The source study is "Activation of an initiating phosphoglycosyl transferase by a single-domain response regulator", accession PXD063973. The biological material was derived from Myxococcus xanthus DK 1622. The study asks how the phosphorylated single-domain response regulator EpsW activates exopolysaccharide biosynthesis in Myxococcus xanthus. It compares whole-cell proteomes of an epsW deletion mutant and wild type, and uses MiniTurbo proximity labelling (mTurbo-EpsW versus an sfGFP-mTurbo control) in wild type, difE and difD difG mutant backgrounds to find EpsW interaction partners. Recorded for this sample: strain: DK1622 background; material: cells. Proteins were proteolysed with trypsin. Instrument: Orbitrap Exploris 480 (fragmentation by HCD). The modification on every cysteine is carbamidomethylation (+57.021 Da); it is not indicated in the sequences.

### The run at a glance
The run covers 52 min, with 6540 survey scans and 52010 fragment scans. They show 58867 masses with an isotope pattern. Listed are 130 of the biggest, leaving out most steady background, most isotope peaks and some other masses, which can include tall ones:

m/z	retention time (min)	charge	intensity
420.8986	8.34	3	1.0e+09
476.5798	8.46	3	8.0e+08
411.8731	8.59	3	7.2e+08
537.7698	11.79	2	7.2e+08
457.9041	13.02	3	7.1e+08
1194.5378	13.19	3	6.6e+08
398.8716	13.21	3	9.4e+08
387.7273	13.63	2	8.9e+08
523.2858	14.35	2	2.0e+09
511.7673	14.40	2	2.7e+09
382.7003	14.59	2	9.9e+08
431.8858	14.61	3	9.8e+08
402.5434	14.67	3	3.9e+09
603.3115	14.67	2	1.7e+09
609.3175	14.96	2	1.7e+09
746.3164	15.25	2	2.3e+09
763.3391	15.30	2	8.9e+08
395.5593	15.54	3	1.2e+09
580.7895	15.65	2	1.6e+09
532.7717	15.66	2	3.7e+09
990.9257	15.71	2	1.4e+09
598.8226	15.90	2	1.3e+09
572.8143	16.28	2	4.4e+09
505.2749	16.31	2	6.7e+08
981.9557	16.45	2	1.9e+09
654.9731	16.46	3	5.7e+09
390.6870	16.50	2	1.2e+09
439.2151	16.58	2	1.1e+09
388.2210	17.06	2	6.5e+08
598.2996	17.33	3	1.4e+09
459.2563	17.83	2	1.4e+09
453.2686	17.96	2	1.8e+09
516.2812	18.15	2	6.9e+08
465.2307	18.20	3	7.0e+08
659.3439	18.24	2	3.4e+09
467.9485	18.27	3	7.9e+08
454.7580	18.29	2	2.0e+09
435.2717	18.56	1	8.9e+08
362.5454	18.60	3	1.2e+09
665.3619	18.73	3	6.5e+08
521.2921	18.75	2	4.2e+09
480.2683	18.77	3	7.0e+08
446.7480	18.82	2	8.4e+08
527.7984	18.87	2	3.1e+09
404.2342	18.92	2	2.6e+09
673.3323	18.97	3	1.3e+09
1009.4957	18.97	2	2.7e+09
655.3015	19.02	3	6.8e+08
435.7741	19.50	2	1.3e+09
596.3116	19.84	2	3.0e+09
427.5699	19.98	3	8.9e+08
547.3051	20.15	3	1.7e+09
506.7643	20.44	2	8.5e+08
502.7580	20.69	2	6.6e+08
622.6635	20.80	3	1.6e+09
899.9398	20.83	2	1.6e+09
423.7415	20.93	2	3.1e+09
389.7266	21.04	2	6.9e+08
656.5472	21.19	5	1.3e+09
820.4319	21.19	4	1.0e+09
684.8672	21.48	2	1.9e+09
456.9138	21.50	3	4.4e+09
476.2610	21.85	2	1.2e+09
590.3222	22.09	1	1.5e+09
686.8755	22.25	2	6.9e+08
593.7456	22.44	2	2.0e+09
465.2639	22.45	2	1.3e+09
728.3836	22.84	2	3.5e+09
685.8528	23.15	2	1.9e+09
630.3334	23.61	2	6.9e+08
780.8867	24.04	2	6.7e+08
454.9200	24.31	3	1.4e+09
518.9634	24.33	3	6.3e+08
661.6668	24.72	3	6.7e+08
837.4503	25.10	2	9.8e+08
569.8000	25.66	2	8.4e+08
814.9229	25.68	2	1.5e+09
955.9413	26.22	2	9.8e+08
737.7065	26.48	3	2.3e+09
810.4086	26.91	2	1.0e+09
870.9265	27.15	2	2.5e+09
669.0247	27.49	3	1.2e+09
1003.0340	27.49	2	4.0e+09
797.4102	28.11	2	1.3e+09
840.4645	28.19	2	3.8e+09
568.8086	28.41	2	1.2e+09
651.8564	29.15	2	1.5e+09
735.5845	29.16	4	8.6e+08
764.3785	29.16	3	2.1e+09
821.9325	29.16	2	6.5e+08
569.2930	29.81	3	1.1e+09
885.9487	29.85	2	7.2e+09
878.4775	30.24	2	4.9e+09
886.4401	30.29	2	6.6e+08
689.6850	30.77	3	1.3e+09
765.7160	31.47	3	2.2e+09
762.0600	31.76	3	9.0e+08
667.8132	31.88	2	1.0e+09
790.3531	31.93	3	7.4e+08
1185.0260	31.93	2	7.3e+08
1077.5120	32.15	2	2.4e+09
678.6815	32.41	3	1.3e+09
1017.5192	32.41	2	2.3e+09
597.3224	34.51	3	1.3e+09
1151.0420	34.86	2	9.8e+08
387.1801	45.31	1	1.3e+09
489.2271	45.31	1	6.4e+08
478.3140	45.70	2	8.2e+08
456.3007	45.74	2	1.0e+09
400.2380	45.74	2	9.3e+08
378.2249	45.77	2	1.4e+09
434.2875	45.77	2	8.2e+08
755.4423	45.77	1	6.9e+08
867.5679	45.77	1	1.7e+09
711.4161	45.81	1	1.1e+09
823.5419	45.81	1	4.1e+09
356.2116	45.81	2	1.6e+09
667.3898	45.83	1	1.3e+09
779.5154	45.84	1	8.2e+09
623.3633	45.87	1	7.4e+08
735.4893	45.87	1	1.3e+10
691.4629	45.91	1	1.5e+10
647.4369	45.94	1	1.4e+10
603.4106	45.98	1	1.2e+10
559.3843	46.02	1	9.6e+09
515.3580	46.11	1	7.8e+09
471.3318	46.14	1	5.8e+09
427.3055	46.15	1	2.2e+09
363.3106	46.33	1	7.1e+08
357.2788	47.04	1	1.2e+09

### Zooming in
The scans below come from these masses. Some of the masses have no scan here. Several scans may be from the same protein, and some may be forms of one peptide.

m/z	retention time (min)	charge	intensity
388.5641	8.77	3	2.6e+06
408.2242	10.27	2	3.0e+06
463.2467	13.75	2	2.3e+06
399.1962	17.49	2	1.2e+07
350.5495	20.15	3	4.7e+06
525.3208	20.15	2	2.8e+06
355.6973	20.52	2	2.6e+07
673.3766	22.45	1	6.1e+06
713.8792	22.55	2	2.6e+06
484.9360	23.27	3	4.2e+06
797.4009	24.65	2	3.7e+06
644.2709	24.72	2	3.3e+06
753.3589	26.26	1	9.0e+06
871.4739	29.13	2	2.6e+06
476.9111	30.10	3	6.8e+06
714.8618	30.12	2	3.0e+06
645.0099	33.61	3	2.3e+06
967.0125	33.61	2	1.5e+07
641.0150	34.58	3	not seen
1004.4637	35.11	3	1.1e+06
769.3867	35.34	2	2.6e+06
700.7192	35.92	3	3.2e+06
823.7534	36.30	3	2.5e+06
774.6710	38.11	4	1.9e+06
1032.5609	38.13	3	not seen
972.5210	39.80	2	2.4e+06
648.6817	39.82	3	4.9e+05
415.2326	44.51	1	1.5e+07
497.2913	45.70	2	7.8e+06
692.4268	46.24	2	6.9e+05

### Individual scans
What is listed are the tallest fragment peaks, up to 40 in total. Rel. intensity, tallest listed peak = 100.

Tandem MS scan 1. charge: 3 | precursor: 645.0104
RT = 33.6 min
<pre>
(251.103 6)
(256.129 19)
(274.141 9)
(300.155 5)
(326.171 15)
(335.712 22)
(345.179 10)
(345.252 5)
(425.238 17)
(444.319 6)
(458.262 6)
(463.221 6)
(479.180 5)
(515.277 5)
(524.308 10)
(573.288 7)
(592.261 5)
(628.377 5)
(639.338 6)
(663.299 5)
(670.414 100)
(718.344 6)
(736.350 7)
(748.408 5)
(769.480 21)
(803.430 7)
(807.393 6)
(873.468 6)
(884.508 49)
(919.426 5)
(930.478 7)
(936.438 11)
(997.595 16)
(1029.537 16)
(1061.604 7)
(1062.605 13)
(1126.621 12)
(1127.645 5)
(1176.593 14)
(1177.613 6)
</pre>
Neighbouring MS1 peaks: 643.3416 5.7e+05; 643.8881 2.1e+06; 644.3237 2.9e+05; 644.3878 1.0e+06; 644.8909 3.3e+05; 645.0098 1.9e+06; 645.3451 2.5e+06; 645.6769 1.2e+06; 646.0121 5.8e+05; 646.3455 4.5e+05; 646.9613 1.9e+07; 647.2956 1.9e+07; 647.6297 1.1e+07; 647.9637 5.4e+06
Peaks accounted for:
- 345.25: y3
- 444.32: y4
- 670.41: y6
- 335.71: y6²⁺
- 769.48: y7
- 884.51: y8
- 997.60: y9
- 1126.62: y10
- 274.14: b3
- 345.18: b4
- 458.26: b5
- 573.29: b6
- 736.35: b7
- 807.39: b8
- 936.44: b9
- 256.13: b3-H2O
- 718.34: b7-H2O
- 639.34: precursor-NH3³⁺
- 300.16: ALD internal
- 326.17: VPE internal
- 425.24: IDVP internal
- 463.22: ALDY internal
- 479.18: DYAE internal
- 524.31: PEVVV internal
Top hit: SSVALDYAEIDVPEVVVK
Match probability: 99%
Protein: D-lysine 5,6-aminomutase, beta subunit (kamE, Q1D464)

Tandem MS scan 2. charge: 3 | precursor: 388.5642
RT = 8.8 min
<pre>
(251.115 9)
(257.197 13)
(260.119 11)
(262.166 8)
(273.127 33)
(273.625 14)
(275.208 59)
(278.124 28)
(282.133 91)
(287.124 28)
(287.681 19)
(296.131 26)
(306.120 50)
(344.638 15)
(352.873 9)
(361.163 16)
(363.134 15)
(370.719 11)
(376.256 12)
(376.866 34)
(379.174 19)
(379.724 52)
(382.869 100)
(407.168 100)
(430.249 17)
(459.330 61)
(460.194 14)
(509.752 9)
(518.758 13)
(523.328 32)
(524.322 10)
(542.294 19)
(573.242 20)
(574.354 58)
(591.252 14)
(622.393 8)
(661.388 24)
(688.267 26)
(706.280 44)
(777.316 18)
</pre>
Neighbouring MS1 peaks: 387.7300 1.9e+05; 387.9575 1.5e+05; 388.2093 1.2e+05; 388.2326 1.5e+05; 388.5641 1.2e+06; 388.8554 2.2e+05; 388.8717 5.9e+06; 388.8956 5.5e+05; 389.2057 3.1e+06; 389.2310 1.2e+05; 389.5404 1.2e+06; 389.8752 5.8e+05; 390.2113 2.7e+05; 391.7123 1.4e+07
Peaks accounted for:
- 275.21: y2
- 376.26: y3
- 523.33: y4
- 262.17: y4²⁺
- 622.39: y5
- 542.29: b6
- 257.20: y2-H2O
Top hit: AKEAAAVFTKK
Match probability: 90%
Protein: D-lysine 5,6-aminomutase, beta subunit (kamE, Q1D464)

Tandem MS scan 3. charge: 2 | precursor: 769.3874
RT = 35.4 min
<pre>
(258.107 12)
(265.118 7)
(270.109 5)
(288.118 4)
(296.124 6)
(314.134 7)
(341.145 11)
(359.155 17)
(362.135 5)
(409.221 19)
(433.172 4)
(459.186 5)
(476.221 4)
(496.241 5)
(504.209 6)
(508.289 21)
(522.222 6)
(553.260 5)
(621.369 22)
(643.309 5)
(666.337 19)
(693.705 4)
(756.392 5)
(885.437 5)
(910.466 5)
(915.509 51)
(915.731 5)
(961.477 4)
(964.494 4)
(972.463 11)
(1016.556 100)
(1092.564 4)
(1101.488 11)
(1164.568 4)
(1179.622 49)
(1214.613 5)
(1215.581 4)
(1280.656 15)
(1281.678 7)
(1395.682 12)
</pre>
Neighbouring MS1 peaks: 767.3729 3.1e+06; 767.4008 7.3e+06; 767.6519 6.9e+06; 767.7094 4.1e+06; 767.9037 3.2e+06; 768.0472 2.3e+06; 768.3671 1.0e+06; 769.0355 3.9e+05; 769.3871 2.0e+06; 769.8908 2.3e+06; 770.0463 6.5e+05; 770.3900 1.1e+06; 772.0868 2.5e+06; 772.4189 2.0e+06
Peaks accounted for:
- 409.22: y3
- 508.29: y4
- 621.37: y5
- 915.51: y7
- 1016.56: y8
- 1179.62: y9
- 1280.66: y10
- 1395.68: y11
- 258.11: b3
- 359.16: b4
- 522.22: b5
- 341.15: b4-H2O
- 504.21: b5-H2O
- 265.12: TY internal
- 270.11: ADT-H2O internal
- 288.12: ADT internal
Top hit: AADTYTFFIVYAR
Match probability: 99%
Protein: D-lysine 5,6-aminomutase, beta subunit (kamE, Q1D464)

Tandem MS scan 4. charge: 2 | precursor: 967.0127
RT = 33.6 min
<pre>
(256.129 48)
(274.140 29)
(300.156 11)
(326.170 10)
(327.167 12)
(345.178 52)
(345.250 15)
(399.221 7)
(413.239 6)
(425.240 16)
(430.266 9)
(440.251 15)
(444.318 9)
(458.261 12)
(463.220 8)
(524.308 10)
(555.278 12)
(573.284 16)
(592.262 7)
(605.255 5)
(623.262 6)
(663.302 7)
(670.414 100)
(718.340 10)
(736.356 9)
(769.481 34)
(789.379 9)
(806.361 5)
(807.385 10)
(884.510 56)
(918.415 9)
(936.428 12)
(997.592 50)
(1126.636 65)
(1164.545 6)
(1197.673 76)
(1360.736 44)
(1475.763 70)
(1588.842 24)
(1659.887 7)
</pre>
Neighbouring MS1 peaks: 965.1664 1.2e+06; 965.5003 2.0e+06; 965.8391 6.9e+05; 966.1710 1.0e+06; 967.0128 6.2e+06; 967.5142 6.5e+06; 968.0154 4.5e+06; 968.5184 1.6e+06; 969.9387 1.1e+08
Same neutral mass as scan 1, at another charge and at about the same time. Shared peaks include scan 1's b9, y3, y4, y6, y7, y8, y9 and y10.
Peaks accounted for:
- 345.25: y3
- 444.32: y4
- 670.41: y6
- 769.48: y7
- 884.51: y8
- 997.59: y9
- 1126.64: y10
- 1197.67: y11
- 1360.74: y12
- 1475.76: y13
- 1588.84: y14
- 1659.89: y15
- 274.14: b3
- 345.18: b4
- 458.26: b5
- 573.28: b6
- 736.36: b7
- 807.39: b8
- 936.43: b9
- 1164.55: b11
- 256.13: b3-H2O
- 327.17: b4-H2O
- 440.25: b5-H2O
- 555.28: b6-H2O
- 718.34: b7-H2O
- 789.38: b8-H2O
- 918.42: b9-H2O
- 430.27: a5
- 300.16: ALD internal
- 326.17: VPE internal
- 399.22: VALD internal
- 425.24: IDVP internal
- 463.22: ALDY internal
- 524.31: PEVVV internal
Top hit: SSVALDYAEIDVPEVVVK
Match probability: 99%
Protein: D-lysine 5,6-aminomutase, beta subunit (kamE, Q1D464)

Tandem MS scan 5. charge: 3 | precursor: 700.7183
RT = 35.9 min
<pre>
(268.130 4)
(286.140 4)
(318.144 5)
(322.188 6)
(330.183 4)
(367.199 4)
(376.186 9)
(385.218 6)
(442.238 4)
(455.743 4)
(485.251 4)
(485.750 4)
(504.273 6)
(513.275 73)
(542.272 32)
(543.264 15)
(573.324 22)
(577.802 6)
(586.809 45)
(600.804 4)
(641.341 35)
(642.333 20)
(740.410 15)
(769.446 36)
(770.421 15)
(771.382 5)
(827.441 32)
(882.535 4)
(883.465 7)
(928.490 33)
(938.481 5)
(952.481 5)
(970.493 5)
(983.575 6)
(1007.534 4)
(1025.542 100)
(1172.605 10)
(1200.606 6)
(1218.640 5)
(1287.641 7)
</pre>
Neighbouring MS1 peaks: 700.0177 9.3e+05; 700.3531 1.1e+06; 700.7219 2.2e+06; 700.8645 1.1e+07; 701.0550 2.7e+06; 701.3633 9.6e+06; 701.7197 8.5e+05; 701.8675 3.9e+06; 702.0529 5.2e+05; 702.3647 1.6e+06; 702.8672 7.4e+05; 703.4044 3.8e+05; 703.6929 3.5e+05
Peaks accounted for:
- 573.32: y5
- 769.45: y7
- 882.54: y8
- 983.58: y9
- 883.47: b8
- 442.24: b8²⁺
- 970.49: b9
- 485.75: b9²⁺
- 952.48: b9-H2O
- 1200.61: b11-H2O
- 600.80: b11-H2O²⁺
Top hit: RDDGVVQLSFTLPVPLSEK
Match probability: 90%
Protein: D-lysine 5,6-aminomutase, beta subunit (kamE, Q1D464)
Probable co-eluting peptide: LDFPTSVVGYFR [z=2] - y2 322.19, b3 376.19, y3 485.25, y4 542.27, y5 641.34, y6 740.41, y7 827.44, y8 928.49, y9 1025.54, y10 1172.61, y11 1287.64

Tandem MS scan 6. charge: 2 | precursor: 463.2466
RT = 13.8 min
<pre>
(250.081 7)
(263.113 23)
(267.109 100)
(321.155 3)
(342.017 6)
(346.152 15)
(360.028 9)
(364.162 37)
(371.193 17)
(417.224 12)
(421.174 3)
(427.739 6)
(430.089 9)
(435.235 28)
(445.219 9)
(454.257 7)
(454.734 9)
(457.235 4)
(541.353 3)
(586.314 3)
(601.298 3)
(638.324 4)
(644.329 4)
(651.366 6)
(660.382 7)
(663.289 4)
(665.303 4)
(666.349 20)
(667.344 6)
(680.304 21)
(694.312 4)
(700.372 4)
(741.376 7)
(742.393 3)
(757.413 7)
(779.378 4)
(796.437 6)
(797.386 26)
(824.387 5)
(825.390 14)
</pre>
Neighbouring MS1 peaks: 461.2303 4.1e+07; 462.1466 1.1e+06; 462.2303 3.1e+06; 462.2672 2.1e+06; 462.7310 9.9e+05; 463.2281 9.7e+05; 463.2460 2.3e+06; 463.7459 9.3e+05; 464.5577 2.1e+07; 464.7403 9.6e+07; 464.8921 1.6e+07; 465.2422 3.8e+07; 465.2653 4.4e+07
Peaks accounted for:
- 666.35: y6
- 797.39: y7
- 680.30: b6
- 779.38: b7
- 663.29: b6-NH3
- 454.73: precursor-NH3²⁺
Top hit: KMGFTDVK
Match probability: 90%
Protein: D-lysine 5,6-aminomutase, beta subunit (kamE, Q1D464)

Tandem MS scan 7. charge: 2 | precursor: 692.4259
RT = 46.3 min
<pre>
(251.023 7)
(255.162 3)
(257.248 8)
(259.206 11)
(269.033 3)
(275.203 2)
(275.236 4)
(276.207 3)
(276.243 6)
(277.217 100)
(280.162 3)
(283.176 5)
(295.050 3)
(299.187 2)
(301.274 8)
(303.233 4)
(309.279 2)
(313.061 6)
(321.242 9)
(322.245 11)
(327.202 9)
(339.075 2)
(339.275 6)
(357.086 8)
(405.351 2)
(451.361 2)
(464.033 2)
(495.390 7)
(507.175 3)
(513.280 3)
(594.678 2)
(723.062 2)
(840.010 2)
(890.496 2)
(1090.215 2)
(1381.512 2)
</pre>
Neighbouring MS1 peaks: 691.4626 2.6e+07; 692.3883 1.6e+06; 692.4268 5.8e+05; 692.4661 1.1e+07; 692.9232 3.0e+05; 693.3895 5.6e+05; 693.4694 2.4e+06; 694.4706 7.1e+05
Peaks accounted for: none
Top hit: no peptide assigned

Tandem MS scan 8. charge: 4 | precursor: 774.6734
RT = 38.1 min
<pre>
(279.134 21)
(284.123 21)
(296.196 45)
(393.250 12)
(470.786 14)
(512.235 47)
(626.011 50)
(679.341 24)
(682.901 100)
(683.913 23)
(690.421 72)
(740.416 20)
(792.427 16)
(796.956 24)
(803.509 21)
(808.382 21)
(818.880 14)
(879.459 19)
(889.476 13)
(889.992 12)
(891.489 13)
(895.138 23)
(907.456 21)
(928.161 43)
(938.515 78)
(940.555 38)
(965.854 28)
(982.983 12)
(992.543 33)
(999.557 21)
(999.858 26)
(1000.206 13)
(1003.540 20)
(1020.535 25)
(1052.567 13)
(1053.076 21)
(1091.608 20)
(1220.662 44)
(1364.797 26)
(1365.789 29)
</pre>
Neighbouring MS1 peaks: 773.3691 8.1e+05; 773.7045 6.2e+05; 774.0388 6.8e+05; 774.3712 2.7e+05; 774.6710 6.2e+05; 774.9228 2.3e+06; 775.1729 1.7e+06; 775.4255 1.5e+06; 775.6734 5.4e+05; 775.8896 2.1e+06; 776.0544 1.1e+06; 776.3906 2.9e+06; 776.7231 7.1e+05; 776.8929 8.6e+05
Peaks accounted for:
- 393.25: y3
- 690.42: y6
- 803.51: y7
- 940.56: y8
- 470.79: y8²⁺
- 1364.80: y12
- 682.90: y12²⁺
- 740.42: y13²⁺
- 796.96: y14²⁺
- 889.99: y16²⁺
- 938.52: y17²⁺
- 626.01: y17³⁺
- 1052.57: y19²⁺
- 895.14: y24³⁺
- 928.16: y25³⁺
- 965.85: y26³⁺
- 879.46: b8
- 992.54: b9
- 1091.61: b10
- 1220.66: b11
- 296.20: b3-H2O
- 284.12: EPG internal
- 512.24: PGELD internal
- 1053.08: y19²⁺ iso1
- 1365.79: y12 iso1
Top hit: VTIVEAEHIVEPGELDPDLVHIPSIFVK
Match probability: 99%
Protein: 3-oxoacid CoA-transferase family, subunit A (MXAN_3790, Q1D5V1)

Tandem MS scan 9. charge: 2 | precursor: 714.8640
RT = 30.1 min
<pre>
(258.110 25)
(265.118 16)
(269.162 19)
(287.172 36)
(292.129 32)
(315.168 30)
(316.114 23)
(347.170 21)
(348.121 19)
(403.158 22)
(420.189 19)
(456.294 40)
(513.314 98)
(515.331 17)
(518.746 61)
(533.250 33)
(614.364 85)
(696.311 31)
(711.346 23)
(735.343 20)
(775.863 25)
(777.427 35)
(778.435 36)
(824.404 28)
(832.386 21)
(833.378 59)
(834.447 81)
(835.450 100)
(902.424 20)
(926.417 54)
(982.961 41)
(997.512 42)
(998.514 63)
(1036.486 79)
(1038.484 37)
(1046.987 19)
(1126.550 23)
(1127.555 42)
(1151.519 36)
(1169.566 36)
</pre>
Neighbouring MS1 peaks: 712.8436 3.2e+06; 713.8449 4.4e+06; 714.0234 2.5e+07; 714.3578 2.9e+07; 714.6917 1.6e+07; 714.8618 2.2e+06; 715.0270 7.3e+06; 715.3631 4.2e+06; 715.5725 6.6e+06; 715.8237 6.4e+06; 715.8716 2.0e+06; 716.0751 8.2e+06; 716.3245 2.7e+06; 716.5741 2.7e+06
Peaks accounted for:
- 1169.57: y10
- 347.17: b3
- 1151.52: b10-H2O
Top hit: KMSFDDLNAFIK
Match probability: 60%
Other candidates: another sequence or form (40%)
Protein: D-lysine 5,6-aminomutase, beta subunit (kamE, Q1D464), if the peptide is right
Probable co-eluting peptide: GTGVISAEDAIEYGYTGPALR [z=3] - b4 315.17, y4 456.29, y5 513.31, y6 614.36, y7 777.43, y8 834.45, y9 997.51, y10 1126.55

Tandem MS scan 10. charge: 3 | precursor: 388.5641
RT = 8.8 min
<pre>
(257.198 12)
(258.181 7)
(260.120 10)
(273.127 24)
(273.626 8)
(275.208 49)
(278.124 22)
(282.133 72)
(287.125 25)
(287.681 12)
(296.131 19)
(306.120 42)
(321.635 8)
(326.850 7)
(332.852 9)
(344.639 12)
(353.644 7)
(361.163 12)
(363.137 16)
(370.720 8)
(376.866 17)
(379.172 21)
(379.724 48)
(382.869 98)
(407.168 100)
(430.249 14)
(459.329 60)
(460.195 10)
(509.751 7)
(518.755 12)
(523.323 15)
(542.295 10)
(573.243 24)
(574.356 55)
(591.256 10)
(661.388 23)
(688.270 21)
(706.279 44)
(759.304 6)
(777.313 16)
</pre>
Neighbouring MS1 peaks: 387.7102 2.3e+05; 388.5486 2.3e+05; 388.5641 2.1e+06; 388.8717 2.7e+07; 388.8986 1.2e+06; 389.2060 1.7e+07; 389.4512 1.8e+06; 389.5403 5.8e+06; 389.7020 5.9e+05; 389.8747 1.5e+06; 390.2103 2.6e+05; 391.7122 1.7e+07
The same precursor as scan 2 and at about the same time. Shared peaks include scan 2's b6, y2 and y4.
Peaks accounted for:
- 275.21: y2
- 523.32: y4
- 542.30: b6
- 257.20: y2-H2O
- 258.18: y2-NH3
Top hit: AKEAAAVFTKK
Match probability: 90%
Protein: D-lysine 5,6-aminomutase, beta subunit (kamE, Q1D464)

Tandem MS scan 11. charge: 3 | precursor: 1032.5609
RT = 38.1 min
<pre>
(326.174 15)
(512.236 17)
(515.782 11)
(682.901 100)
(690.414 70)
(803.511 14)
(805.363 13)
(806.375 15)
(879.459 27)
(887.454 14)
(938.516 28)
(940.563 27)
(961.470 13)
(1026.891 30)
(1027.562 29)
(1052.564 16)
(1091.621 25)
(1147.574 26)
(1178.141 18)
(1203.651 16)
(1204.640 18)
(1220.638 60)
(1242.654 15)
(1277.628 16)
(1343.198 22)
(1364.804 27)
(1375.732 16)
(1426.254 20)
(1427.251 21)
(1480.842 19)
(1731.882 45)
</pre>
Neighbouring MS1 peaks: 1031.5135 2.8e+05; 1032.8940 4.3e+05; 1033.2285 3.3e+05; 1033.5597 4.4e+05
The same neutral mass as scan 8, at another charge and at about the same time. Shared peaks include that scan's b11, y6, y7, y8, y12, y12²⁺, y17²⁺ and y19²⁺.
Peaks accounted for:
- 690.41: y6
- 803.51: y7
- 940.56: y8
- 1364.80: y12
- 682.90: y12²⁺
- 938.52: y17²⁺
- 1052.56: y19²⁺
- 879.46: b8
- 1091.62: b10
- 1220.64: b11
- 1731.88: b16
- 1203.65: b22²⁺
- 1343.20: b25-H2O²⁺
- 1026.89: precursor-NH3³⁺
- 326.17: VEP internal
- 512.24: PGELD internal
Top hit: VTIVEAEHIVEPGELDPDLVHIPSIFVK
Match probability: 90%
Protein: 3-oxoacid CoA-transferase family, subunit A (MXAN_3790, Q1D5V1)

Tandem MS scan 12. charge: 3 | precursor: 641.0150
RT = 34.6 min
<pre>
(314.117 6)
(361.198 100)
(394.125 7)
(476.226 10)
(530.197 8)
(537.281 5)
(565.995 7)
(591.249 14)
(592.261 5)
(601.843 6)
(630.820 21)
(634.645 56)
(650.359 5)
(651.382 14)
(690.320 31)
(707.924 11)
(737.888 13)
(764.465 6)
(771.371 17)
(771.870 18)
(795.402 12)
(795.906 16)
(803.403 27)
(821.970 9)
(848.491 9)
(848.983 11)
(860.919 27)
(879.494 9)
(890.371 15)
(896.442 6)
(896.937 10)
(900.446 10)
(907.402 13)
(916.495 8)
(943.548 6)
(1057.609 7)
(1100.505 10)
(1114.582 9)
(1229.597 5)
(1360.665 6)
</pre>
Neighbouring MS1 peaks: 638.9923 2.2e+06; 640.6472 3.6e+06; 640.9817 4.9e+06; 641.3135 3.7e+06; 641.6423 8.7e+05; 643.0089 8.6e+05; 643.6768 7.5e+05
Peaks accounted for:
- 601.84: y10²⁺
- 651.38: y11²⁺
- 707.92: y12²⁺
- 764.47: y13²⁺
- 821.97: y14²⁺
- 879.49: y15²⁺
- 394.13: b3
Top hit: YDDLLVIQTTVSELRR
Match probability: 90%
Protein: Thioesterase family protein (MXAN_4456, Q1D3Z6)

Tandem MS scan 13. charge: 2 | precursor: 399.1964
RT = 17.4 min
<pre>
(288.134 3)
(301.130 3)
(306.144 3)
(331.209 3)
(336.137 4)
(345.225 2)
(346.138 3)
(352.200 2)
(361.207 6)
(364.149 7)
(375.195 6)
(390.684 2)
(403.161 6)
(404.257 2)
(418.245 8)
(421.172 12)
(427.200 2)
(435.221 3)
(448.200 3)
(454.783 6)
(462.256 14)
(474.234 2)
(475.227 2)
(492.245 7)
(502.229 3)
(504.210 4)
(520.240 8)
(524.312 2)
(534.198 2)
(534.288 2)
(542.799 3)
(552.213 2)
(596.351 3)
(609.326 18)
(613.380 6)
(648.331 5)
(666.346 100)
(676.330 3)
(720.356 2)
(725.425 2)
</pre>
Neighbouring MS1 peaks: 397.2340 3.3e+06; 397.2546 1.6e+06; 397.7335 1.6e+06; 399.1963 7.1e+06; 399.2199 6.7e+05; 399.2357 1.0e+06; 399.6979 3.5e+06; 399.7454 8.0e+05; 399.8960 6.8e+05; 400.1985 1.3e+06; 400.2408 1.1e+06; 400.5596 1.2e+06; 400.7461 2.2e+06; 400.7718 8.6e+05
Peaks accounted for:
- 361.21: y3
- 462.26: y4
- 609.33: y5
- 666.35: y6
- 336.14: b3
- 552.21: b5
- 648.33: y6-H2O
- 534.20: b5-H2O
- 390.68: precursor-NH3²⁺
- 288.13: GFT-H2O internal
- 306.14: GFT internal
- 346.14: FTD-H2O internal
- 364.15: FTD internal
- 421.17: GFTD internal
Top hit: MGFTDVK
Match probability: 99%
Protein: D-lysine 5,6-aminomutase, beta subunit (kamE, Q1D464)

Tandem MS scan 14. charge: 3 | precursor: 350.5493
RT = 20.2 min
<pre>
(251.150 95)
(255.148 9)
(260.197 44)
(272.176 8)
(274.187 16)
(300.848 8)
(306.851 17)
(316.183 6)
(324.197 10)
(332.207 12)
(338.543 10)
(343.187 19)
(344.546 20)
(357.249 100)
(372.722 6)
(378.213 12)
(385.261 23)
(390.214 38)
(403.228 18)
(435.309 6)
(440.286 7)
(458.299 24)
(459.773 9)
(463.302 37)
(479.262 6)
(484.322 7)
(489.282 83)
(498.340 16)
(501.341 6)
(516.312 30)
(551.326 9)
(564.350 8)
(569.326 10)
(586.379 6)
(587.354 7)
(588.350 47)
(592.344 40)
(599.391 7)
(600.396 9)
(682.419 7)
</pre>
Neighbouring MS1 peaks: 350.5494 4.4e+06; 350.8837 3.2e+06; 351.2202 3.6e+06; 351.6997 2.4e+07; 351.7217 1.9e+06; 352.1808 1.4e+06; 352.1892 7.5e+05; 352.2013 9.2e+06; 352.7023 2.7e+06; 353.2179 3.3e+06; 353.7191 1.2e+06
Peaks accounted for:
- 260.20: y2
- 357.25: y3
- 458.30: y4
- 251.15: b2
- 463.30: b4
- 592.34: b5
- 440.29: y4-H2O
- 569.33: y5-H2O
- 682.42: y6-H2O
- 459.77: y8-H2O²⁺
- 332.21: b3-H2O
- 435.31: a4
- 564.35: a5
- 344.55: precursor-H2O³⁺
- 479.26: HVLE internal
Top hit: LHVLETPLK
Match probability: 98%
Protein: 3-oxoacid CoA-transferase family, subunit A (MXAN_3790, Q1D5V1)

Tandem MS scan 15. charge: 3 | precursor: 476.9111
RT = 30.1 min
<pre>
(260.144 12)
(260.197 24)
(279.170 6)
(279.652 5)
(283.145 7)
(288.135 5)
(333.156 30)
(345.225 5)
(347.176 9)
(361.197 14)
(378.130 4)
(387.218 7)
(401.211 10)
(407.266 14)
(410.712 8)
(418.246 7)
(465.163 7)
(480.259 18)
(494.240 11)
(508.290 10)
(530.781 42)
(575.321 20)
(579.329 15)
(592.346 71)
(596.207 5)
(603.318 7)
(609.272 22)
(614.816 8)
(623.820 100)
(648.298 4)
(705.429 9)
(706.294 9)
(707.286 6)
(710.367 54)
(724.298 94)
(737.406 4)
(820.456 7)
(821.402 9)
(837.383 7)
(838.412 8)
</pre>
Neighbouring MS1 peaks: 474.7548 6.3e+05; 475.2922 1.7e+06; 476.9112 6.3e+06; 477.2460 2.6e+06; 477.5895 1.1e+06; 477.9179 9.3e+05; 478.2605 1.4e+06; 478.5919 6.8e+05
Peaks accounted for:
- 260.20: y2
- 407.27: y3
- 592.35: y5
- 705.43: y6
- 820.46: y7
- 260.14: b2
- 347.18: b3
- 494.24: b4
- 609.27: b5
- 724.30: b6
- 837.38: b7
- 575.32: y5-NH3
- 706.29: b6-H2O
- 333.16: NAF internal
- 378.13: FDD internal
- 465.16: SFDD internal
Top hit: KMSFDDLNAFIK
Match probability: 99%
Protein: D-lysine 5,6-aminomutase, beta subunit (kamE, Q1D464)

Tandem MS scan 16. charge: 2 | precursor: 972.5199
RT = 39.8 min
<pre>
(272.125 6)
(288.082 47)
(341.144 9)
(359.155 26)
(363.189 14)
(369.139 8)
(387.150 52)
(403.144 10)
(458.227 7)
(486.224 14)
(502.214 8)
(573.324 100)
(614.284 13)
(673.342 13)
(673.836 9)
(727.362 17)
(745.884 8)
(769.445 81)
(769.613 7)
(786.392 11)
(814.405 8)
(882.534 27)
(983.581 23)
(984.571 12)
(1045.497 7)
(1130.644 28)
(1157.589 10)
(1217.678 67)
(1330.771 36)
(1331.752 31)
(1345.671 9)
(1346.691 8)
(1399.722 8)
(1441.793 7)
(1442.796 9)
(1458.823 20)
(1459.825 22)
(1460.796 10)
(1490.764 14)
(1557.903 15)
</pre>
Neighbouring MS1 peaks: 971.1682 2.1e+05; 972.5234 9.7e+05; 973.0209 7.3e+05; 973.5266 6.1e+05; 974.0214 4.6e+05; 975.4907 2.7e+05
Relative to scan 5, this peptide measures about 156.11 Da lighter. Shared peaks include that scan's y5, y7, y8 and y9. Shifted by that mass: that scan's b8 to 727.36 (b7 here), b9 to 814.41 (b8 here).
Peaks accounted for:
- 363.19: y3
- 573.32: y5
- 769.45: y7
- 882.53: y8
- 983.58: y9
- 1130.64: y10
- 1217.68: y11
- 1330.77: y12
- 1458.82: y13
- 1557.90: y14
- 288.08: b3
- 387.15: b4
- 486.22: b5
- 614.28: b6
- 727.36: b7
- 814.41: b8
- 1441.79: y13-NH3
- 369.14: b4-H2O
- 1045.50: b10-NH3
- 1157.59: b11-H2O
- 359.16: a4
- 458.23: a5
- 272.13: DGV internal
- 1442.80: y13-NH3 iso1
- 1459.83: y13 iso1
Top hit: DDGVVQLSFTLPVPLSEK
Match probability: 99%
Protein: D-lysine 5,6-aminomutase, beta subunit (kamE, Q1D464)

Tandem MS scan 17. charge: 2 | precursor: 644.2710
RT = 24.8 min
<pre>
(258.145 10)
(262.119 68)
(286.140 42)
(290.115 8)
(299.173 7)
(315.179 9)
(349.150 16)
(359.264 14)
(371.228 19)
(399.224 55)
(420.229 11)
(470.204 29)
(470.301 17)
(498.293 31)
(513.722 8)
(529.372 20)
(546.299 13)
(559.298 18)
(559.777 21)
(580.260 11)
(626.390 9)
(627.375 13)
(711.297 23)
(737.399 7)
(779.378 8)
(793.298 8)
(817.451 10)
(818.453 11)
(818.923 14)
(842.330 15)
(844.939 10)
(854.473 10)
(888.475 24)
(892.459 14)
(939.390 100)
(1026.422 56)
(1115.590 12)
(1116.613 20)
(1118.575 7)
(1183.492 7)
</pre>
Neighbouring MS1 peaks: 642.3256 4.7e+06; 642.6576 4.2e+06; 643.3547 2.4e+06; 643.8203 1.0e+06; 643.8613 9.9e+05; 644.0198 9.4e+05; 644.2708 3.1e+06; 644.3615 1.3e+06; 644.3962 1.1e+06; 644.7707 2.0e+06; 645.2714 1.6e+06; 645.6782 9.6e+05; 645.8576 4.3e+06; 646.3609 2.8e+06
Peaks accounted for:
- 420.23: y4
- 580.26: y5
- 711.30: y6
- 842.33: y7
- 939.39: y8
- 470.20: y8²⁺
- 1026.42: y9
- 513.72: y9²⁺
- 262.12: b2
- 349.15: b3
Top hit: NFSPMMCMAAK
Match probability: 99%
Protein: 3-oxoacid CoA-transferase family, subunit A (MXAN_3790, Q1D5V1)

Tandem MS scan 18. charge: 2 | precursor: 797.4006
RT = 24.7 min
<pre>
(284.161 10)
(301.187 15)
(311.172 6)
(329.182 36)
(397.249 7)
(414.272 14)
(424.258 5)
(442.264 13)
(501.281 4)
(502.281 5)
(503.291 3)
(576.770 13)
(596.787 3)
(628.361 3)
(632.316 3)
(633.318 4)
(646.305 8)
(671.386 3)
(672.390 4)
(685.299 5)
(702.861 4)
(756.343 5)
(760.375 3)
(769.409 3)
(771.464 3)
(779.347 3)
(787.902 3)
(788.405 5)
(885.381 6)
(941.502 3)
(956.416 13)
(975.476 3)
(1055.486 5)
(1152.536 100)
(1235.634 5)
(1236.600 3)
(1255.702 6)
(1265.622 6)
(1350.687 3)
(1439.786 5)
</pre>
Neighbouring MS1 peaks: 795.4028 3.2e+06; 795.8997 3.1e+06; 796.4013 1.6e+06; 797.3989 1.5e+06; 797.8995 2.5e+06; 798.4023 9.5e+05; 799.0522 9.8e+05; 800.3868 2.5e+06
Peaks accounted for:
- 685.30: y5
- 756.34: y6
- 885.38: y7
- 956.42: y8
- 1055.49: y9
- 1152.54: y10
- 576.77: y10²⁺
- 1265.62: y11
- 633.32: y11²⁺
- 329.18: b4
- 442.26: b5
- 311.17: b4-H2O
- 424.26: b5-H2O
- 301.19: a4
- 414.27: a5
- 788.41: precursor-H2O²⁺
Top hit: SGALLPVAEASCQYK
Match probability: 99%
Protein: Thioesterase family protein (MXAN_4456, Q1D3Z6)

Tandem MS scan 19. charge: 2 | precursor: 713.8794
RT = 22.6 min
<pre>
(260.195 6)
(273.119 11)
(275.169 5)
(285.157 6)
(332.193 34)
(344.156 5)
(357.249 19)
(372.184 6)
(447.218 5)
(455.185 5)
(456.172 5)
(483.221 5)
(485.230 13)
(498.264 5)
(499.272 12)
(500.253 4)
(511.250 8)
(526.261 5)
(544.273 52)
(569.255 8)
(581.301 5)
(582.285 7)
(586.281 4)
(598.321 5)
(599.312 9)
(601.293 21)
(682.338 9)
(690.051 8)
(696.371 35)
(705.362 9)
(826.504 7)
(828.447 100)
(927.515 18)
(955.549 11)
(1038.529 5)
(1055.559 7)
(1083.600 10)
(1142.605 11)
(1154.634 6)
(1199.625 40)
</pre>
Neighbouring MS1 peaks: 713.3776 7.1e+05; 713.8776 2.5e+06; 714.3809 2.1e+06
Peaks accounted for:
- 260.20: y2
- 828.45: y7
- 927.52: y8
- 1055.56: y9
- 1142.61: y10
- 1199.63: y11
- 285.16: b3
- 372.18: b4
- 500.25: b5
- 599.31: b6
- 696.37: b7
- 1038.53: y9-NH3
- 483.22: b5-NH3
- 581.30: b6-H2O
- 582.29: b6-NH3
- 705.36: precursor-NH3²⁺
- 273.12: GSQ internal
- 456.17: PNED internal
- 569.26: PNEDL internal
- 682.34: PNEDLI internal
Top hit: NLGSQVPNEDLIK
Match probability: 99%
Protein: D-lysine 5,6-aminomutase, beta subunit (kamE, Q1D464)

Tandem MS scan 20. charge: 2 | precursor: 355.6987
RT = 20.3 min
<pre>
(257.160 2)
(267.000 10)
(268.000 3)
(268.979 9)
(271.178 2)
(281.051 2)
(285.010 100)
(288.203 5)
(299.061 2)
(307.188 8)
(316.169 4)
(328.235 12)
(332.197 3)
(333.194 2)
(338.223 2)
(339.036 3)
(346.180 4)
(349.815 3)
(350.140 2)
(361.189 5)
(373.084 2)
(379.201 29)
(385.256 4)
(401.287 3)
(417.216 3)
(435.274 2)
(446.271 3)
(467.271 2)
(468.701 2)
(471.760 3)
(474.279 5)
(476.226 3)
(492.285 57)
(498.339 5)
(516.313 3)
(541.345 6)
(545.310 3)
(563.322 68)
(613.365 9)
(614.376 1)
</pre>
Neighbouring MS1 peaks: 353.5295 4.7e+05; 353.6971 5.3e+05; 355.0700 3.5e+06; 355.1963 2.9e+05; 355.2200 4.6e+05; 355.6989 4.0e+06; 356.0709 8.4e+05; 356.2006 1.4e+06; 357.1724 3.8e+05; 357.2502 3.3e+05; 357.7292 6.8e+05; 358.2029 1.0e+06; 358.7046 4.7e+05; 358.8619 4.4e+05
Peaks accounted for: none
Top hit: no reliable match

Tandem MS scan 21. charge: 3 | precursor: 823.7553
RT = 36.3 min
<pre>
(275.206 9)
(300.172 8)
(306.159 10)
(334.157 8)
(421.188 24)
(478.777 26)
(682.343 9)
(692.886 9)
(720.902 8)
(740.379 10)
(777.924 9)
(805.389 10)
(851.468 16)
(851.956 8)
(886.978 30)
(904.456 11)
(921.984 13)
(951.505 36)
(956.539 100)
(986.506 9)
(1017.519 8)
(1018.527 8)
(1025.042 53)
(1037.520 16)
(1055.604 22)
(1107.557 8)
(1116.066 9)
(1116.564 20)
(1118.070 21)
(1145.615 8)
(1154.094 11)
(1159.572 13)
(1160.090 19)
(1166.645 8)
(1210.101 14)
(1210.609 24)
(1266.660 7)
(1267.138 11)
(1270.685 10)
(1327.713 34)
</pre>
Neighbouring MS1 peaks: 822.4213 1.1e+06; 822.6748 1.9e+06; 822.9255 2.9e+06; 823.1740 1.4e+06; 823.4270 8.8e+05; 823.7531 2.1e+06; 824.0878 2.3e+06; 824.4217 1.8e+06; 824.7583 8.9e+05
Peaks accounted for:
- 275.21: y2
- 956.54: y8
- 478.78: y8²⁺
- 1055.60: y9
- 1270.69: y11
- 1327.71: y12
- 720.90: y13²⁺
- 777.92: y14²⁺
- 851.47: y15²⁺
- 886.98: y16²⁺
- 951.51: y17²⁺
- 1025.04: y18²⁺
- 1118.07: y19²⁺
- 421.19: b3
- 1166.65: y10-NH3
- 306.16: WF-CO internal
- 334.16: WF internal
Top hit: YAWFEAFNLGSQVPNEDLIKK
Match probability: 99%
Protein: D-lysine 5,6-aminomutase, beta subunit (kamE, Q1D464)

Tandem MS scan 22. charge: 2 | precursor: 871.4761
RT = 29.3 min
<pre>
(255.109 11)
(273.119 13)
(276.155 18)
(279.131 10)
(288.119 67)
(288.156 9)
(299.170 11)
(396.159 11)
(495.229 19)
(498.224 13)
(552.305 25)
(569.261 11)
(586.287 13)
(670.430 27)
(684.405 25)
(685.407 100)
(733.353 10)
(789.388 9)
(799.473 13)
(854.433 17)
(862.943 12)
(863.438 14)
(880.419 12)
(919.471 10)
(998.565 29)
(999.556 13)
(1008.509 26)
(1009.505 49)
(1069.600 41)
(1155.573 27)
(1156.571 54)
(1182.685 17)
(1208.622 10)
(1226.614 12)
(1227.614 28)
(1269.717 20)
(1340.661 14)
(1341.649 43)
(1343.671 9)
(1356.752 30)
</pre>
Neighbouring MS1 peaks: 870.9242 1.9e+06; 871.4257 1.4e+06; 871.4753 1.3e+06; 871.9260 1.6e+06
Peaks accounted for:
- 670.43: y6
- 799.47: y7
- 998.57: y9
- 1069.60: y10
- 1182.69: y11
- 1269.72: y12
- 1356.75: y13
- 273.12: b3
- 255.11: b3-H2O
- 854.43: b9-H2O
- 288.16: SLS internal
Top hit: GQSLSSLAQAEPLTLAR
Match probability: 99%
Protein: Serine/threonine protein kinase (MXAN_0882, Q1DDY0)
Probable co-eluting peptide: SEALNAFGNDAVYIEK [z=2] - y2 276.16, b3 288.12, y4 552.31, b6 586.29, b7 733.35, y10 1155.57, y11 1226.61

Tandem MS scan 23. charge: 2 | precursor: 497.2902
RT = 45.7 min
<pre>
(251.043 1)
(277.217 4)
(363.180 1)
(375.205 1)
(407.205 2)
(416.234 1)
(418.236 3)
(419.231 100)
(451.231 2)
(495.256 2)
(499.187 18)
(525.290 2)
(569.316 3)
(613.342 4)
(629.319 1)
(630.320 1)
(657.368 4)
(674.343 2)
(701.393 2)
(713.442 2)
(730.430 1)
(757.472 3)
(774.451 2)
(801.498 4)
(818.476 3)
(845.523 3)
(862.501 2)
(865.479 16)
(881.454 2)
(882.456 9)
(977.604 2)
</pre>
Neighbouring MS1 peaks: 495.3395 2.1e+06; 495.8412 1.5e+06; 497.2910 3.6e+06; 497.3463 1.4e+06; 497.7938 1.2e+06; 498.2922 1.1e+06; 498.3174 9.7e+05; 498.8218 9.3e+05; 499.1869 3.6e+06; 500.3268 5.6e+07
Peaks accounted for: none
Top hit: no reliable match

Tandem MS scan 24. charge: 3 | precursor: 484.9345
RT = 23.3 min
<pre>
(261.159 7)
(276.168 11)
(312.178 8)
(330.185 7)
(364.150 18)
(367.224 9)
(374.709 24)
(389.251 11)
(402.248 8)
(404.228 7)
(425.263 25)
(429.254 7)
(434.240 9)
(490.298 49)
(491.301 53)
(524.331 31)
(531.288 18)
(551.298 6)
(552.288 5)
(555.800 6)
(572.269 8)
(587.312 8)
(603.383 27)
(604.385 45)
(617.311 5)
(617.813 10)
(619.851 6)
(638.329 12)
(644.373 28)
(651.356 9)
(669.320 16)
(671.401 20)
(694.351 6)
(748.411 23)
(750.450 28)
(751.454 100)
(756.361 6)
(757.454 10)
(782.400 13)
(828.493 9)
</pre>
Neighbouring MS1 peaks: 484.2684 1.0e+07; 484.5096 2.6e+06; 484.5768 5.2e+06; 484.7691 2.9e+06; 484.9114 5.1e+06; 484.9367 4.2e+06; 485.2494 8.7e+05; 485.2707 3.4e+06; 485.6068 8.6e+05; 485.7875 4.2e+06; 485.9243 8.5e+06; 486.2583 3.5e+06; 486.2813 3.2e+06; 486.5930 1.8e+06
Peaks accounted for:
- 312.18: y2
- 425.26: y3
- 524.33: y4
- 671.40: y5
- 555.80: y9²⁺
- 619.85: y10²⁺
- 669.32: b6
- 782.40: b7
Top hit: DVKPDNLFVIHR
Match probability: 99%
Protein: Serine/threonine protein kinase (MXAN_0882, Q1DDY0)
Probable co-eluting peptide: SEFLTITR [z=2] - y2 276.17, b3 364.15, y3 389.25, y4 490.30, y5 603.38, y6 750.45

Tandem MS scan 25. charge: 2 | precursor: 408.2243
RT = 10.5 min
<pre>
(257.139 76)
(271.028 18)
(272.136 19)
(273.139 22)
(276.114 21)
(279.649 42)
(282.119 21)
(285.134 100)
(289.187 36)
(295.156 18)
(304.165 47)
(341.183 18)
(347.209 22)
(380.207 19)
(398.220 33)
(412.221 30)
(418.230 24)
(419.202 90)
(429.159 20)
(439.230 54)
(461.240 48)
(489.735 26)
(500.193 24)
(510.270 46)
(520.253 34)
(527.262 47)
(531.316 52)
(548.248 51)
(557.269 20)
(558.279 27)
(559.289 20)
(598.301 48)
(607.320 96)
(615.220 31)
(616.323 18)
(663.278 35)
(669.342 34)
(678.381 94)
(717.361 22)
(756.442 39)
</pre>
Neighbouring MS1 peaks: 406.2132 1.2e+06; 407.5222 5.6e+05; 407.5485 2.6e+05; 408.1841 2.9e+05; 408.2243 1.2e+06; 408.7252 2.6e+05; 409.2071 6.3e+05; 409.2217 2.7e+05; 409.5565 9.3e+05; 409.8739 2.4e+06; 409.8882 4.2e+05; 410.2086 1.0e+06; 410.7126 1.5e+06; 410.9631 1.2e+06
Peaks accounted for:
- 289.19: y3
- 418.23: y4
- 531.32: y5
- 678.38: y6
- 285.13: b2
- 398.22: b3
- 527.26: b4
- 598.30: b5
- 669.34: b6
- 380.21: b3-H2O
- 257.14: a2
- 461.24: FIEA internal
Top hit: HFIEAAK
Match probability: 99%
Protein: D-lysine 5,6-aminomutase, beta subunit (kamE, Q1D464)
Probable co-eluting peptide: GHSM[+15.9949]ADPATYR [z=3] - b3 282.12, b4 429.16, y3 439.23, b5 500.19, y4 510.27, y5 607.32, b6 615.22

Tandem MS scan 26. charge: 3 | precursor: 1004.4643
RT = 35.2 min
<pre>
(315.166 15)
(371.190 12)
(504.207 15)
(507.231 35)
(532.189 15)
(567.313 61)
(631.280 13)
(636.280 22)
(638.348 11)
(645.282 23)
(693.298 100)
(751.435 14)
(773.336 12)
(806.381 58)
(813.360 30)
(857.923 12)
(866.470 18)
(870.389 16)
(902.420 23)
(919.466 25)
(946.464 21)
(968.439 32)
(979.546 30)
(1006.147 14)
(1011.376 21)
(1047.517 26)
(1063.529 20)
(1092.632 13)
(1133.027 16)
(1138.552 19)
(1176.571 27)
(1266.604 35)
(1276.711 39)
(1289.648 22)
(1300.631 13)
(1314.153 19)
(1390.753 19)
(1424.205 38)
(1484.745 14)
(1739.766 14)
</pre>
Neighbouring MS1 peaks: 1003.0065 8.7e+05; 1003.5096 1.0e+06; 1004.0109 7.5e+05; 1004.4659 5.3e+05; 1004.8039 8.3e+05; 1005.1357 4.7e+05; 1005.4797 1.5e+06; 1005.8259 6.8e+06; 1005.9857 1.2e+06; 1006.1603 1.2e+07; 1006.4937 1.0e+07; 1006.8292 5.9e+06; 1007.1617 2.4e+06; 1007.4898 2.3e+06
Peaks accounted for:
- 507.23: y5
- 636.28: y6
- 693.30: y7
- 806.38: y8
- 919.47: y9
- 1047.52: y10
- 1176.57: y11
- 1289.65: y12
- 532.19: b5
- 645.28: b6
- 773.34: b7
- 371.19: ELQ internal
Top hit: ASDEELQEGSTLGNYQLEQLLGEGSMGR
Match probability: 90%
Protein: Serine/threonine protein kinase (MXAN_0882, Q1DDY0)

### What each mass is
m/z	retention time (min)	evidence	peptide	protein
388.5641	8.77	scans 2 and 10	AKEAAAVFTKK	kamE
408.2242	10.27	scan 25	HFIEAAK	kamE
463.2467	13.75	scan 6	KMGFTDVK	kamE
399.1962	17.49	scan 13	MGFTDVK	kamE
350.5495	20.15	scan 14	LHVLETPLK	3-oxoacid CoA-transferase family, subunit A (Q1D5V1)
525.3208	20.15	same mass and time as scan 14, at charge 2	LHVLETPLK	3-oxoacid CoA-transferase family, subunit A (Q1D5V1)
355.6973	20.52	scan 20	unassigned	-
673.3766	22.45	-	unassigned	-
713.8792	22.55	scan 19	NLGSQVPNEDLIK	kamE
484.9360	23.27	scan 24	DVKPDNLFVIHR	Serine/threonine protein kinase (Q1DDY0)
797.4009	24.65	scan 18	SGALLPVAEASCQYK	Thioesterase family protein (Q1D3Z6)
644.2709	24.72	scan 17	NFSPMMCMAAK	3-oxoacid CoA-transferase family, subunit A (Q1D5V1)
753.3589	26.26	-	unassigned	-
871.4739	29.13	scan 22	GQSLSSLAQAEPLTLAR	Serine/threonine protein kinase (Q1DDY0)
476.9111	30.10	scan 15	KMSFDDLNAFIK	kamE
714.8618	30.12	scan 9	KMSFDDLNAFIK (uncertain)	kamE, if the peptide is right
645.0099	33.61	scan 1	SSVALDYAEIDVPEVVVK	kamE
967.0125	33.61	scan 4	SSVALDYAEIDVPEVVVK	kamE
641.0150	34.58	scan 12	YDDLLVIQTTVSELRR	Thioesterase family protein (Q1D3Z6)
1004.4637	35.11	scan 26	ASDEELQEGSTLGNYQLEQLLGEGSMGR	Serine/threonine protein kinase (Q1DDY0)
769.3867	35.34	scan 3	AADTYTFFIVYAR	kamE
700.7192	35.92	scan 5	RDDGVVQLSFTLPVPLSEK	kamE
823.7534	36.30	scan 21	YAWFEAFNLGSQVPNEDLIKK	kamE
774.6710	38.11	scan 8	VTIVEAEHIVEPGELDPDLVHIPSIFVK	3-oxoacid CoA-transferase family, subunit A (Q1D5V1)
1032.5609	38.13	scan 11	VTIVEAEHIVEPGELDPDLVHIPSIFVK	3-oxoacid CoA-transferase family, subunit A (Q1D5V1)
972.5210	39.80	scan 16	DDGVVQLSFTLPVPLSEK	kamE
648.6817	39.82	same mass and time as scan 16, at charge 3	DDGVVQLSFTLPVPLSEK	kamE
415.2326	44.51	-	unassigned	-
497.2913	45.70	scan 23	unassigned	-
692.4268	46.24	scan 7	unassigned	-

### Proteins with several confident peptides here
- Scans 1, 2, 3, 4, 5, 6, 10, 13, 15, 16, 19, 21 and 25: 11 peptides of D-lysine 5,6-aminomutase, beta subunit (kamE, Q1D464). These scans cover residues 16-52, 59-101, 142-162 and 189-195 of its 261 residues. Scan 9 may belong here too.
- Scans 8, 11, 14 and 17: 3 peptides of 3-oxoacid CoA-transferase family, subunit A (MXAN_3790, Q1D5V1). These scans cover residues 140-148 and 173-211 of its 232 residues.
- Scans 12 and 18: 2 peptides of Thioesterase family protein (MXAN_4456, Q1D3Z6). These scans cover residues 49-63 and 68-83 of its 142 residues.
- Scans 22, 24 and 26: 3 peptides of Serine/threonine protein kinase (MXAN_0882, Q1DDY0). These scans cover residues 26-53, 125-141 and 165-176 of its 497 residues.